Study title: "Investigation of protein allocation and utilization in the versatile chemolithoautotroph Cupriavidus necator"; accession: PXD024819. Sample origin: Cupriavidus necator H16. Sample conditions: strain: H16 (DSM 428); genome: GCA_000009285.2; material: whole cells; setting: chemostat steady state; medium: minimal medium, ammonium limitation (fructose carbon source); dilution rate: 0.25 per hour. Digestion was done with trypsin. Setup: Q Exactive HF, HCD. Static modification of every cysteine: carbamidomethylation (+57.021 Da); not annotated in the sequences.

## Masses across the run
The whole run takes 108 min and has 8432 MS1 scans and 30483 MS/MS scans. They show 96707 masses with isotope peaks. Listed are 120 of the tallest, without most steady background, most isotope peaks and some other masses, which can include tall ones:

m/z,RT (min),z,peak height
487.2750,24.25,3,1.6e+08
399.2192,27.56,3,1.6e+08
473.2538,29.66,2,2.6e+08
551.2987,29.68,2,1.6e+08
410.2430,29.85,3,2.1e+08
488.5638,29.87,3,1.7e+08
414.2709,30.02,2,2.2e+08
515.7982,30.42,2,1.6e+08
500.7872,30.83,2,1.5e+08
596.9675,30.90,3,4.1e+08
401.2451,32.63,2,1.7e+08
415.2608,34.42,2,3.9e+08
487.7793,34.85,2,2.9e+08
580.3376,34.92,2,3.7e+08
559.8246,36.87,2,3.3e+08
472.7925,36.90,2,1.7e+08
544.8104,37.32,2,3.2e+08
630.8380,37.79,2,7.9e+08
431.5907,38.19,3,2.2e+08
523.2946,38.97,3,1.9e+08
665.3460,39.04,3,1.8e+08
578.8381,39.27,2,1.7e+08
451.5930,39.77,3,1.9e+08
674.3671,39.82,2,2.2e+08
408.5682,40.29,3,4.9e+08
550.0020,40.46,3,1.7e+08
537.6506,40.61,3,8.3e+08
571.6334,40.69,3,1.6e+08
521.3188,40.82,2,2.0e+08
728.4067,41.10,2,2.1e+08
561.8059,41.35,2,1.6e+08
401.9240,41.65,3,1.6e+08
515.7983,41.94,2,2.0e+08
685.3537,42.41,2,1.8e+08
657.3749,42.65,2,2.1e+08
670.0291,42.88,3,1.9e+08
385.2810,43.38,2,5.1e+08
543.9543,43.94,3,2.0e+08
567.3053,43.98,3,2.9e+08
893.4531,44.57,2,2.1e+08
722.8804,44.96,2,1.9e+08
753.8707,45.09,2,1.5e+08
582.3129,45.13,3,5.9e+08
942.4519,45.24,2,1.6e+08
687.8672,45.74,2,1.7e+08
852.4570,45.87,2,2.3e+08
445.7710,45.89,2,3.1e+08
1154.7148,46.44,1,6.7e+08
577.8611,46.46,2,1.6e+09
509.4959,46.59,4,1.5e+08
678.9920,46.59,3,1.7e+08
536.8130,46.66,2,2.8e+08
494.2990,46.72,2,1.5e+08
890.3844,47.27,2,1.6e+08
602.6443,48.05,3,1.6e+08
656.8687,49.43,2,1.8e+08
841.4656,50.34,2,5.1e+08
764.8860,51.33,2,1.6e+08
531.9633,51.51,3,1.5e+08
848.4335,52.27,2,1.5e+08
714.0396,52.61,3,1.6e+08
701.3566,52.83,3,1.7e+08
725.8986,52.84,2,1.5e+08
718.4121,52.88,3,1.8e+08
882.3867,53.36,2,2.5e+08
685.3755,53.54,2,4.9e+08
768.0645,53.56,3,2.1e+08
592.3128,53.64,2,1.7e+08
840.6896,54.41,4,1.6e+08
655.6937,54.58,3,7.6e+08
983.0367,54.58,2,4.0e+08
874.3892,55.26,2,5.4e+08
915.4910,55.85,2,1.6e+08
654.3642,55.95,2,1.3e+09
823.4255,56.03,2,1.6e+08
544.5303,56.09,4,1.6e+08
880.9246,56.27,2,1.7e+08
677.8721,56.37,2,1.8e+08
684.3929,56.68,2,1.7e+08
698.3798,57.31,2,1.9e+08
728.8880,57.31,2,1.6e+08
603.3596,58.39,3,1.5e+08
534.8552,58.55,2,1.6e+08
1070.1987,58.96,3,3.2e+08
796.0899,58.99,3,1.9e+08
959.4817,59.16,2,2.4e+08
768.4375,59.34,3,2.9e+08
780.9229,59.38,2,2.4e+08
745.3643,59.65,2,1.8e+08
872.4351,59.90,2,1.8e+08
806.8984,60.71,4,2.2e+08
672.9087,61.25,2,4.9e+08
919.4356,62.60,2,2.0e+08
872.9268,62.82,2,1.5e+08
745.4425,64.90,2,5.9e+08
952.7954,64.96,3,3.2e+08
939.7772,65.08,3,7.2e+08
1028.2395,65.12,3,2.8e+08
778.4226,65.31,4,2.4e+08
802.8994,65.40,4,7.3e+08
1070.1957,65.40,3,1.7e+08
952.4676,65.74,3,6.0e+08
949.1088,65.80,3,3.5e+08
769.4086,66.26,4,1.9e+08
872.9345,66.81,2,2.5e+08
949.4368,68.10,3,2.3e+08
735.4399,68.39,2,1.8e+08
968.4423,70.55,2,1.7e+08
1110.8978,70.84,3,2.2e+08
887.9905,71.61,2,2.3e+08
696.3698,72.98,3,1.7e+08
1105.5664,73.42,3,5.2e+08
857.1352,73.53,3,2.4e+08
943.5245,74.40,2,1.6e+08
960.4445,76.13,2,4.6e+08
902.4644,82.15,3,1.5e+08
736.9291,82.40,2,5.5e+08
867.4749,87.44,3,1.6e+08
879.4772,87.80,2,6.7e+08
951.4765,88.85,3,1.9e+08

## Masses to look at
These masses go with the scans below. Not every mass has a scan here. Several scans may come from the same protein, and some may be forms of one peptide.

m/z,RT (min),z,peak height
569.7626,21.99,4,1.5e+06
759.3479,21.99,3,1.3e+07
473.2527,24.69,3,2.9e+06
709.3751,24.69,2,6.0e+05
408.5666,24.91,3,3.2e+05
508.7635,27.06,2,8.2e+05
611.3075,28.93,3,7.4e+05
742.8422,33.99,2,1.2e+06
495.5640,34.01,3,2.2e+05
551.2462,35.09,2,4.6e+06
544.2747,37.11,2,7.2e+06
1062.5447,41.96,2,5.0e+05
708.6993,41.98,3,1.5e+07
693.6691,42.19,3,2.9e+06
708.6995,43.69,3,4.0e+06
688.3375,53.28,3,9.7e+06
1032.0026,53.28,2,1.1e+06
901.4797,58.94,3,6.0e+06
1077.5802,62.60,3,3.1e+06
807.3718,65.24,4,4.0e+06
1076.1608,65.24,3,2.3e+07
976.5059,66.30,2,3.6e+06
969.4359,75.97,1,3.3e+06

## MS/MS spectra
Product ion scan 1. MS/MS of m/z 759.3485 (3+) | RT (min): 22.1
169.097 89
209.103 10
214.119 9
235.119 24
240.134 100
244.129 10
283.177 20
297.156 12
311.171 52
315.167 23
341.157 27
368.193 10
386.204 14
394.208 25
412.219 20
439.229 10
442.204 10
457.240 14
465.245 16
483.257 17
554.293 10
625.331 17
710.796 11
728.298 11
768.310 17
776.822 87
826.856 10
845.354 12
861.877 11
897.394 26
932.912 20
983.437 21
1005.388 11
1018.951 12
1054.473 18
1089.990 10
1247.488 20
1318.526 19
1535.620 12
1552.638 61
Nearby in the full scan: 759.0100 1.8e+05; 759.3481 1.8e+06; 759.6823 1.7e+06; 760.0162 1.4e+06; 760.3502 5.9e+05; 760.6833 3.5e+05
Top candidate: PAAATAAAVPHAGNACTACATHAN (0.99)
Explained peaks: [(341.157, "y3"), (442.204, "y4"), (845.354, "y8"), (1005.388, "y9"), (1247.488, "y12"), (1318.526, "y13"), (728.298, "y14^2"), (1552.638, "y15"), (776.822, "y15^2"), (861.877, "y17^2"), (897.394, "y18^2"), (932.912, "y19^2"), (983.437, "y20^2"), (1018.951, "y21^2"), (1054.473, "y22^2"), (1089.990, "y23^2"), (169.097, "b2"), (240.134, "b3"), (311.171, "b4"), (412.219, "b5"), (483.257, "b6"), (554.293, "b7"), (625.331, "b8"), (1535.620, "y15-NH3"), (768.310, "y15-NH3^2"), (394.208, "b5-H2O"), (465.245, "b6-H2O"), (283.177, "a4"), (209.103, "HA internal"), (214.119, "AAA internal"), (235.119, "PH internal"), (244.129, "AAT internal"), (315.167, "AAAT internal")]

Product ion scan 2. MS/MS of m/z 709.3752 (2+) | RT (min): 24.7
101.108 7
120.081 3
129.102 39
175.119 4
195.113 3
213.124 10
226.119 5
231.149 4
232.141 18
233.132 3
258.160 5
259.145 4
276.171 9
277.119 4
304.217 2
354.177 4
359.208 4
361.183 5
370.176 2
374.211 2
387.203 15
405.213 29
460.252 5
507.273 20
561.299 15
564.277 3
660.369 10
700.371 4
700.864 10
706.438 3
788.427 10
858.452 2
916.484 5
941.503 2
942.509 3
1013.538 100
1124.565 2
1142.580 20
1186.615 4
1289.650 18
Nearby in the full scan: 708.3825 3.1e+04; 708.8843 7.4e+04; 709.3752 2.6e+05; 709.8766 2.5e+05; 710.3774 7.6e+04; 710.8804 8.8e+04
Top candidate: KFEPQQVTVEGR (0.99)
Explained peaks: [(175.119, "y1"), (232.141, "y2"), (361.183, "y3"), (460.252, "y4"), (561.299, "y5"), (660.369, "y6"), (788.427, "y7"), (916.484, "y8"), (1013.538, "y9"), (507.273, "y9^2"), (1142.580, "y10"), (1289.650, "y11"), (276.171, "b2"), (405.213, "b3"), (1186.615, "b10"), (1124.565, "y10-H2O"), (258.160, "b2-H2O"), (259.145, "b2-NH3"), (387.203, "b3-H2O"), (101.108, "a1"), (700.371, "precursor-H2O^2"), (700.864, "precursor-NH3^2"), (226.119, "PQ internal"), (277.119, "FE internal"), (354.177, "PQQ internal"), (120.081, "F immonium")]

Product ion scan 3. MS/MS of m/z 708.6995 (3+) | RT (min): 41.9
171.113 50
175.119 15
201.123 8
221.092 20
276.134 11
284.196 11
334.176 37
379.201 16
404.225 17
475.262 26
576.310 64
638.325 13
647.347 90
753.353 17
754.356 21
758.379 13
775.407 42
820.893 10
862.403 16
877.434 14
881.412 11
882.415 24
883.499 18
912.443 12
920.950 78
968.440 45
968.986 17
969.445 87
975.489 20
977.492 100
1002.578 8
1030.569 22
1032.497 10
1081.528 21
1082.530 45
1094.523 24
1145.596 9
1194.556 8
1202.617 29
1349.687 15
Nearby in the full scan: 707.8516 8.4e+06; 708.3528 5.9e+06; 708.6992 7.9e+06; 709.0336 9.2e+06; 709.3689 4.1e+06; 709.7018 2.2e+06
Top candidate: AVISLRDQFN[Deamidated]GFQATATQR (0.99)
Explained peaks: [(175.119, "y1"), (404.225, "y3"), (475.262, "y4"), (576.310, "y5"), (647.347, "y6"), (775.407, "y7"), (1094.523, "y10"), (820.893, "y14^2"), (877.434, "y15^2"), (920.950, "y16^2"), (977.492, "y17^2"), (171.113, "b2"), (284.196, "b3"), (883.499, "b8"), (1030.569, "b9"), (1145.596, "b10"), (1202.617, "b11"), (1349.687, "b12"), (975.489, "b18^2"), (758.379, "y7-NH3"), (379.201, "y7-H2O^2"), (912.443, "y16-NH3^2"), (968.986, "y17-NH3^2"), (1002.578, "a9"), (201.123, "IS internal"), (276.134, "QF internal")]

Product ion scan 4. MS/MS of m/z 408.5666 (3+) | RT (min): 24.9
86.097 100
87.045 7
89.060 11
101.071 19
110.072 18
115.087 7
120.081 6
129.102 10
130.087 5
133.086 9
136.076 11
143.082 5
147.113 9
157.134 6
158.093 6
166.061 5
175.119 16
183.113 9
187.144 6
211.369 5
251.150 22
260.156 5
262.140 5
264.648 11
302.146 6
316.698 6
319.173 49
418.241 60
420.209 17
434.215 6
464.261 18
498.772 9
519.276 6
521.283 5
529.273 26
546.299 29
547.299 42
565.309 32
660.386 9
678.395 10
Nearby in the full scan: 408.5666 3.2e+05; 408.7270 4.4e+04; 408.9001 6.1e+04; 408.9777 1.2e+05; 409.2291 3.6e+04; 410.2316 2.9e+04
Top candidate: IHGGVTLQVGSR (0.99)
Explained peaks: [(175.119, "y1"), (319.173, "y3"), (418.241, "y4"), (546.299, "y5"), (251.150, "b2"), (464.261, "b5"), (565.309, "b6"), (678.395, "b7"), (158.093, "y1-NH3"), (302.146, "y3-NH3"), (529.273, "y5-NH3"), (264.648, "y5-H2O^2"), (547.299, "b6-H2O"), (660.386, "b7-H2O"), (86.097, "L/I immonium"), (101.071, "Q immonium"), (110.072, "H immonium")]

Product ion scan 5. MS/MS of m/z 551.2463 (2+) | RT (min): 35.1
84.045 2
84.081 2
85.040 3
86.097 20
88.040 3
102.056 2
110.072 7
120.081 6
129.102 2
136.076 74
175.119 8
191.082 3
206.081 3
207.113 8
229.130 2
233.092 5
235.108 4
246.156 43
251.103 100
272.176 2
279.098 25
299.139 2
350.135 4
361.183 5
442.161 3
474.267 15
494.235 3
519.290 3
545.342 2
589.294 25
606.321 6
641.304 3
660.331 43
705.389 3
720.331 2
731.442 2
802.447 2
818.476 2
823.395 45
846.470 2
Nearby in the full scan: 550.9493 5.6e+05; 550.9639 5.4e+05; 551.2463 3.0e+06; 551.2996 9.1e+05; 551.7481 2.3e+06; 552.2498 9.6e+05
Top candidate: DYYADLDAR (0.99)
Explained peaks: [(175.119, "y1"), (246.156, "y2"), (361.183, "y3"), (474.267, "y4"), (589.294, "y5"), (660.331, "y6"), (823.395, "y7"), (279.098, "b2"), (442.161, "b3"), (229.130, "y2-NH3"), (88.040, "a1"), (251.103, "a2"), (207.113, "YA-CO internal"), (235.108, "YA internal"), (350.135, "YAD internal"), (86.097, "L/I immonium"), (136.076, "Y immonium")]

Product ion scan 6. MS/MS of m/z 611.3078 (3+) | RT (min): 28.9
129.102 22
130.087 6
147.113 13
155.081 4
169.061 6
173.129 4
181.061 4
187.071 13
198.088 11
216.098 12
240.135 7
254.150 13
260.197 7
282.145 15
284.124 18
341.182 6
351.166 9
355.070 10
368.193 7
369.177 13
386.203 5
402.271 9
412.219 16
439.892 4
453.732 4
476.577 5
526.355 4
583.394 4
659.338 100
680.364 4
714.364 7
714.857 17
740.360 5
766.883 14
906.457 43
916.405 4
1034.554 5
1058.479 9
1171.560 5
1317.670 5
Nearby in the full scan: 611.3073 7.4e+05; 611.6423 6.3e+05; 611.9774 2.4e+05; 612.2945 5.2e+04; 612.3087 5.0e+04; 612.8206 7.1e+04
Top candidate: EGLSQPGEKPEYDAALK (0.99)
Explained peaks: [(147.113, "y1"), (260.197, "y2"), (402.271, "y4"), (680.364, "y6"), (906.457, "y8"), (453.732, "y8^2"), (1034.554, "y9"), (1317.670, "y12"), (659.338, "y12^2"), (766.883, "y14^2"), (187.071, "b2"), (129.102, "y1-H2O"), (130.087, "y1-NH3"), (714.364, "y13-H2O^2"), (714.857, "y13-NH3^2"), (169.061, "b2-H2O"), (282.145, "b3-H2O"), (369.177, "b4-H2O"), (155.081, "PG internal"), (198.088, "SQ-H2O internal"), (216.098, "SQ internal"), (284.124, "PGE internal"), (386.203, "GLSQ internal"), (412.219, "PGEK internal")]

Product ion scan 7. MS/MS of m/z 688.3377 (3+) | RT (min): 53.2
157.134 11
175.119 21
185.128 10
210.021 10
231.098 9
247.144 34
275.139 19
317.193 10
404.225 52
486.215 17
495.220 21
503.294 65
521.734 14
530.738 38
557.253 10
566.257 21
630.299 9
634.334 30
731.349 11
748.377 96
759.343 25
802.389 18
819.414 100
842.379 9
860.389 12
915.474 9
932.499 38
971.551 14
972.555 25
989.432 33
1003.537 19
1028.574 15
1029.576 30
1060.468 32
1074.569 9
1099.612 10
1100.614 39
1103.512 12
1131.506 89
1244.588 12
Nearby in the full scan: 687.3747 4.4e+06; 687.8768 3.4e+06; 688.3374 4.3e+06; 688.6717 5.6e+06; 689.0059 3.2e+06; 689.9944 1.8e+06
Top candidate: TRGWEETEAALANMVSAAR (0.99)
Explained peaks: [(175.119, "y1"), (317.193, "y3"), (404.225, "y4"), (503.294, "y5"), (634.334, "y6"), (748.377, "y7"), (819.414, "y8"), (932.499, "y9"), (1003.537, "y10"), (1074.569, "y11"), (630.299, "b5"), (759.343, "b6"), (860.389, "b7"), (989.432, "b8"), (495.220, "b8^2"), (1060.468, "b9"), (530.738, "b9^2"), (1131.506, "b10"), (566.257, "b10^2"), (1244.588, "b11"), (731.349, "y7-NH3"), (802.389, "y8-NH3"), (915.474, "y9-NH3"), (842.379, "b7-H2O"), (486.215, "b8-H2O^2"), (521.734, "b9-H2O^2"), (557.253, "b10-H2O^2"), (1103.512, "a10"), (157.134, "AL-CO internal"), (185.128, "AL internal"), (231.098, "ET internal")]

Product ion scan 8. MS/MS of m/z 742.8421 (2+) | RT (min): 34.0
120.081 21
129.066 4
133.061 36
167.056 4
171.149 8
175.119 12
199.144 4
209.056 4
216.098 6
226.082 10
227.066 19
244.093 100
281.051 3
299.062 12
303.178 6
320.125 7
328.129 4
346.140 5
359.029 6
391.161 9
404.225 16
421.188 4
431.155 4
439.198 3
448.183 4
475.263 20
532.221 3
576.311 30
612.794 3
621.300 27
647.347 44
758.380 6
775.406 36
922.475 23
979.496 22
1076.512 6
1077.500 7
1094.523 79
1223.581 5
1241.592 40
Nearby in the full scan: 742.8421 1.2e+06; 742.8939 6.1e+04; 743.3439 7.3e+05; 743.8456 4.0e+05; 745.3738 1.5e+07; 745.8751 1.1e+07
Compared with scan 3, the neutral mass is about 639.41 Da lighter. Shared peaks include that scan's y1, y3, y4, y5, y6, y7 and y10. Shifted by that mass: that scan's b8 to 244.093 (b2 here), b9 to 391.161 (b3 here).
Top candidate: DQFN[Deamidated]GFQATATQR (0.99)
Explained peaks: [(175.119, "y1"), (303.178, "y2"), (404.225, "y3"), (475.263, "y4"), (576.311, "y5"), (647.347, "y6"), (775.406, "y7"), (922.475, "y8"), (979.496, "y9"), (1094.523, "y10"), (1241.592, "y11"), (621.300, "y11^2"), (244.093, "b2"), (391.161, "b3"), (758.380, "y7-NH3"), (1076.512, "y10-H2O"), (1077.500, "y10-NH3"), (1223.581, "y11-H2O"), (226.082, "b2-H2O"), (227.066, "b2-NH3"), (216.098, "a2"), (320.125, "FN[Deamidated]G internal"), (448.183, "QFN[Deamidated]G internal"), (120.081, "F immonium")]

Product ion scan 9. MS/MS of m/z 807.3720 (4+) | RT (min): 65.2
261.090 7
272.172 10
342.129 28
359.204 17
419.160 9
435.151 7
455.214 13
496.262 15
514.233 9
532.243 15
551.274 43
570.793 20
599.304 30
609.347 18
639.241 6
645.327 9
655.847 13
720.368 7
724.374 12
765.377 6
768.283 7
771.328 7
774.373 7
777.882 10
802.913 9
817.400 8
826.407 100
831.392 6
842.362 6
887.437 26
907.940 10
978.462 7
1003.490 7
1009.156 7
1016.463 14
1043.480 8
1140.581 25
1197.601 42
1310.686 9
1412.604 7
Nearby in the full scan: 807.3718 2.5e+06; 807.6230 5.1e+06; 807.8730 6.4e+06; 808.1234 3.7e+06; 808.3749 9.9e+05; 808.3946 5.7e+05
Top candidate: SAMELLEGFGDFDYPN[Deamidated]EIGPGVYDIHSPR (0.98)
Explained peaks: [(272.172, "y2"), (359.204, "y3"), (496.262, "y4"), (609.347, "y5"), (724.374, "y6"), (887.437, "y7"), (1140.581, "y10"), (570.793, "y10^2"), (1197.601, "y11"), (599.304, "y11^2"), (1310.686, "y12"), (655.847, "y12^2"), (720.368, "y13^2"), (777.882, "y14^2"), (826.407, "y15^2"), (551.274, "y15^3"), (907.940, "y16^2"), (419.160, "b4"), (532.243, "b5"), (645.327, "b6"), (774.373, "b7"), (831.392, "b8"), (978.462, "b9"), (1412.604, "b13"), (817.400, "y15-H2O^2"), (514.233, "b5-H2O"), (261.090, "ME internal"), (342.129, "PN[Deamidated]E internal"), (435.151, "GDFD internal"), (455.214, "PN[Deamidated]EI internal")]

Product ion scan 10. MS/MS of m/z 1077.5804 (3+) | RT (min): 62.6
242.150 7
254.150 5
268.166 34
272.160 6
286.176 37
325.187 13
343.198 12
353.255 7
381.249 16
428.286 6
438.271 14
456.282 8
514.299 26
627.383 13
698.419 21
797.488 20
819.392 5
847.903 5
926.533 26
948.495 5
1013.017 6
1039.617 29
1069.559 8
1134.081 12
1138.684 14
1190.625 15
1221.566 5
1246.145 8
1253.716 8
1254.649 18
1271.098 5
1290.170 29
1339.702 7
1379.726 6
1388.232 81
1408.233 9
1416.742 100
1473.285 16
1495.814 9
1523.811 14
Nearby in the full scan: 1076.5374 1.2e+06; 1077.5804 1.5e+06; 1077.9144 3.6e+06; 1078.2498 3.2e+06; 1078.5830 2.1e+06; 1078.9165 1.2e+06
Top candidate: ALTLGPVAQLELEREDNQDVIEVALPLER (0.99)
Explained peaks: [(514.299, "y4"), (627.383, "y5"), (698.419, "y6"), (797.488, "y7"), (926.533, "y8"), (1039.617, "y9"), (1138.684, "y10"), (1253.716, "y11"), (1495.814, "y13"), (948.495, "y16^2"), (1013.017, "y17^2"), (1069.559, "y18^2"), (1134.081, "y19^2"), (1190.625, "y20^2"), (1254.649, "y21^2"), (1290.170, "y22^2"), (1339.702, "y23^2"), (1388.232, "y24^2"), (1416.742, "y25^2"), (1473.285, "y26^2"), (1523.811, "y27^2"), (286.176, "b3"), (456.282, "b5"), (1246.145, "y21-NH3^2"), (1379.726, "y24-NH3^2"), (1408.233, "y25-NH3^2"), (268.166, "b3-H2O"), (381.249, "b4-H2O"), (438.271, "b5-H2O"), (428.286, "a5"), (242.150, "QL internal"), (254.150, "GPV internal"), (272.160, "TLG internal"), (325.187, "GPVA internal")]

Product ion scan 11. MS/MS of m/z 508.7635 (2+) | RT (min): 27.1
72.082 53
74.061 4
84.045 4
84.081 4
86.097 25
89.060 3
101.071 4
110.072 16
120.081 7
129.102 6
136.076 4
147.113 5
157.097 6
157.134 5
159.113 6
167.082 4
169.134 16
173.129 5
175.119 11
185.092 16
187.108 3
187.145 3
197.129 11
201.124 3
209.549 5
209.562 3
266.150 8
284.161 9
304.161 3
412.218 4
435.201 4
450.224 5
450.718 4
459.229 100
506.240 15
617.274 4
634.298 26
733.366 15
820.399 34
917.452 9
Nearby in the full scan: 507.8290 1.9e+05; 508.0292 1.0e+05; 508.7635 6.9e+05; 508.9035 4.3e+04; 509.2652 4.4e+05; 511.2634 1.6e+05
Top candidate: VPSVQAMER (0.99)
Explained peaks: [(175.119, "y1"), (304.161, "y2"), (435.201, "y3"), (506.240, "y4"), (634.298, "y5"), (733.366, "y6"), (820.399, "y7"), (917.452, "y8"), (459.229, "y8^2"), (197.129, "b2"), (284.161, "b3"), (617.274, "y5-NH3"), (450.224, "y8-H2O^2"), (450.718, "y8-NH3^2"), (266.150, "b3-H2O"), (169.134, "a2"), (157.097, "PS-CO internal"), (159.113, "SV-CO internal"), (167.082, "PS-H2O internal"), (185.092, "PS internal"), (187.108, "SV internal"), (412.218, "PSVQ internal"), (72.082, "V immonium"), (84.045, "E-H2O immonium"), (101.071, "Q immonium")]

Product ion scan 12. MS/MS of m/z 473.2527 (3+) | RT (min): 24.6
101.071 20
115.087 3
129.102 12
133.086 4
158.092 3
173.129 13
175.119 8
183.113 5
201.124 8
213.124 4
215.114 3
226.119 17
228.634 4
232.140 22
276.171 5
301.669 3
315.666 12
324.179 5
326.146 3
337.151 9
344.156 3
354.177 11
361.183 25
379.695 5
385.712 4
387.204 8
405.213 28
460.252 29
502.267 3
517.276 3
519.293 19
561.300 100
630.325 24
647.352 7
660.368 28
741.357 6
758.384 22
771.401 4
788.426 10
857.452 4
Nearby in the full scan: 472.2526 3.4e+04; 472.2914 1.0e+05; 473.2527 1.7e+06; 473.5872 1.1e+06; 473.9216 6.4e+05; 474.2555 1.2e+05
The same neutral mass as scan 2, in a different charge state and at about the same time. Recurring here: that scan's b3, y1, y2, y3, y4, y5, y6 and y7.
Top candidate: KFEPQQVTVEGR (0.99)
Explained peaks: [(175.119, "y1"), (232.140, "y2"), (361.183, "y3"), (460.252, "y4"), (561.300, "y5"), (660.368, "y6"), (788.426, "y7"), (276.171, "b2"), (405.213, "b3"), (502.267, "b4"), (630.325, "b5"), (315.666, "b5^2"), (758.384, "b6"), (379.695, "b6^2"), (857.452, "b7"), (158.092, "y1-NH3"), (215.114, "y2-NH3"), (344.156, "y3-NH3"), (771.401, "y7-NH3"), (385.712, "y7-H2O^2"), (387.204, "b3-H2O"), (741.357, "b6-NH3"), (173.129, "VT-CO internal"), (183.113, "VT-H2O internal"), (201.124, "VT internal"), (226.119, "PQ internal"), (354.177, "PQQ internal"), (101.071, "Q immonium")]

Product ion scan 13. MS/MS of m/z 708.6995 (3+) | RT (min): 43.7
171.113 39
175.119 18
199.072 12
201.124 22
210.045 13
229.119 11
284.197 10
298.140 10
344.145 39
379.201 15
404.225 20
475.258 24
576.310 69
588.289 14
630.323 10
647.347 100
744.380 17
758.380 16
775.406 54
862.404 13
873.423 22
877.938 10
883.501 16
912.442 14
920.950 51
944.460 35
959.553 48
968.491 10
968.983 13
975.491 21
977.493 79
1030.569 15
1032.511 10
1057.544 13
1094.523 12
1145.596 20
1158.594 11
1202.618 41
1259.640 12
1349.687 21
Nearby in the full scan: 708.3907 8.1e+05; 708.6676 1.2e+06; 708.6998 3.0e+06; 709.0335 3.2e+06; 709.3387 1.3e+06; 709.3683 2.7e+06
The same precursor as scan 3, but 2 min later. The peaks in common include scan 3's y3, y4, y5, y6, y7, y10, y16^2 and y17^2.
Top candidate: AVISLRDQFN[Deamidated]GFQATATQR (0.99)
Explained peaks: [(175.119, "y1"), (404.225, "y3"), (475.258, "y4"), (576.310, "y5"), (647.347, "y6"), (775.406, "y7"), (1094.523, "y10"), (920.950, "y16^2"), (977.493, "y17^2"), (171.113, "b2"), (284.197, "b3"), (883.501, "b8"), (1030.569, "b9"), (1145.596, "b10"), (1202.618, "b11"), (1349.687, "b12"), (975.491, "b18^2"), (630.323, "y6-NH3"), (758.380, "y7-NH3"), (379.201, "y7-H2O^2"), (912.442, "y16-NH3^2"), (968.491, "y17-H2O^2"), (968.983, "y17-NH3^2"), (201.124, "IS internal")]

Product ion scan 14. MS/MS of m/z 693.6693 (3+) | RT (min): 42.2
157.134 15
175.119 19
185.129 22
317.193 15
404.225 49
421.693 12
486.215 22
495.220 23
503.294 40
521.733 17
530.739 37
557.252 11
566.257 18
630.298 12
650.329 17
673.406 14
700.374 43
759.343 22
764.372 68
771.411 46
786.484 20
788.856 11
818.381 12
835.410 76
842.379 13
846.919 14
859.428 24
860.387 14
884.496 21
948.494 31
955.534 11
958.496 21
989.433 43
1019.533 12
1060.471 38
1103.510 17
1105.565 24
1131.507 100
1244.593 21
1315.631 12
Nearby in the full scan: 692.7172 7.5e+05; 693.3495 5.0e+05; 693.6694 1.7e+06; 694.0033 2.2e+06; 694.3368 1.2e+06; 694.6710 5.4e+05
Compared with scan 7, this peptide measures about 15.99 Da heavier. Shared peaks include scan 7's b9^2, b10, b10^2, b11, y1, y3, y4 and y5. Moved by the same mass: scan 7's y6 to 650.329, y7 to 764.372, y8 to 835.410, y9 to 948.494, y10 to 1019.533.
Top candidate: TRGWEETEAALANM[Oxidation]VSAAR (0.99)
Explained peaks: [(175.119, "y1"), (317.193, "y3"), (404.225, "y4"), (503.294, "y5"), (650.329, "y6"), (764.372, "y7"), (835.410, "y8"), (948.494, "y9"), (1019.533, "y10"), (630.298, "b5"), (759.343, "b6"), (860.387, "b7"), (989.433, "b8"), (495.220, "b8^2"), (1060.471, "b9"), (530.739, "b9^2"), (1131.507, "b10"), (566.257, "b10^2"), (1244.593, "b11"), (1315.631, "b12"), (788.856, "b14^2"), (700.374, "y7-CH4SO"), (771.411, "y8-CH4SO"), (818.381, "y8-NH3"), (884.496, "y9-CH4SO"), (955.534, "y10-CH4SO"), (842.379, "b7-H2O"), (421.693, "b7-H2O^2"), (486.215, "b8-H2O^2"), (521.733, "b9-H2O^2"), (557.252, "b10-H2O^2"), (1103.510, "a10"), (157.134, "AL-CO internal"), (185.129, "AL internal")]

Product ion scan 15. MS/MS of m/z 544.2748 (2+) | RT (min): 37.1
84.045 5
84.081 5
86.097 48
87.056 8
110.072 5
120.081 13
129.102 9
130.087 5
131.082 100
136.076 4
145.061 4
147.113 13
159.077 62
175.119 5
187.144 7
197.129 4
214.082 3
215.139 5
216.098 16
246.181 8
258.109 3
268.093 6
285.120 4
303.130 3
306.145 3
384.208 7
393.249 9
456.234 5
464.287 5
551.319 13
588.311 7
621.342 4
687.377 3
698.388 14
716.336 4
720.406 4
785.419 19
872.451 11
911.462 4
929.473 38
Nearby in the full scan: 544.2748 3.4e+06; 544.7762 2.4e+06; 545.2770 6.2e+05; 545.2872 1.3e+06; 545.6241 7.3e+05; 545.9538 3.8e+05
Top candidate: SAGSSFSAFVK (0.99)
Explained peaks: [(147.113, "y1"), (246.181, "y2"), (393.249, "y3"), (464.287, "y4"), (551.319, "y5"), (698.388, "y6"), (785.419, "y7"), (872.451, "y8"), (929.473, "y9"), (159.077, "b2"), (216.098, "b3"), (303.130, "b4"), (129.102, "y1-H2O"), (130.087, "y1-NH3"), (384.208, "y7-H2O^2"), (911.462, "y9-H2O"), (456.234, "y9-H2O^2"), (285.120, "b4-H2O"), (131.082, "a2"), (145.061, "GS internal"), (306.145, "FSA internal"), (84.081, "K-NH3 immonium"), (120.081, "F immonium")]

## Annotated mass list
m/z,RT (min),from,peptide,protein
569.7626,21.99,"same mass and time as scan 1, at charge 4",PAAATAAAVPHAGNACTACATHAN,metE
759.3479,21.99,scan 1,PAAATAAAVPHAGNACTACATHAN,metE
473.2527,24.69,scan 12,KFEPQQVTVEGR,cpoB
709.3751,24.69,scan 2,KFEPQQVTVEGR,cpoB
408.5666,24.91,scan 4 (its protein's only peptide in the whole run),IHGGVTLQVGSR,DUF342 domain-containing protein (Q0KCY4) (rests on one peptide)
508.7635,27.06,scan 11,VPSVQAMER,metE
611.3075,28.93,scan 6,EGLSQPGEKPEYDAALK,cpoB
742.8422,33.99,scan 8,DQFN[Deamidated]GFQATATQR,cpoB
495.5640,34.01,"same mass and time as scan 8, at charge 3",DQFN[Deamidated]GFQATATQR,cpoB
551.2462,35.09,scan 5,DYYADLDAR,cpoB
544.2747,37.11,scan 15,SAGSSFSAFVK,cpoB
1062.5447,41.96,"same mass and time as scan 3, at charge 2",AVISLRDQFN[Deamidated]GFQATATQR,cpoB
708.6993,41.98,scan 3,AVISLRDQFN[Deamidated]GFQATATQR,cpoB
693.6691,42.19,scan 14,TRGWEETEAALANM[Oxidation]VSAAR,metE
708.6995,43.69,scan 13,AVISLRDQFN[Deamidated]GFQATATQR,cpoB
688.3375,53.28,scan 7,TRGWEETEAALANMVSAAR,metE
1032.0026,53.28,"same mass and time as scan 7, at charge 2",TRGWEETEAALANMVSAAR,metE
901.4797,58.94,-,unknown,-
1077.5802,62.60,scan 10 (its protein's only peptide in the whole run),ALTLGPVAQLELEREDNQDVIEVALPLER,cysA (rests on one peptide)
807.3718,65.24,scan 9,SAMELLEGFGDFDYPN[Deamidated]EIGPGVYDIHSPR,metE
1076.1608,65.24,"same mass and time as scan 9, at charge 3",SAMELLEGFGDFDYPN[Deamidated]EIGPGVYDIHSPR,metE
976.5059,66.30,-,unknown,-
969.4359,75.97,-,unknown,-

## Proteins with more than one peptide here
- Scans 1, 7, 9, 11 and 14: 4 peptides of 5-methyltetrahydropteroyltriglutamate--homocysteine methyltransferase (metE, Q0K0V6). These scans cover residues 670-707, 731-749 and 769-792 of its 792 residues.
- Scans 2, 3, 5, 6, 8, 12, 13 and 15: 6 peptides of Cell division coordinator CpoB (cpoB, Q0K7W7). These scans cover residues 38-56, 101-109, 112-140 and 149-159 of its 252 residues.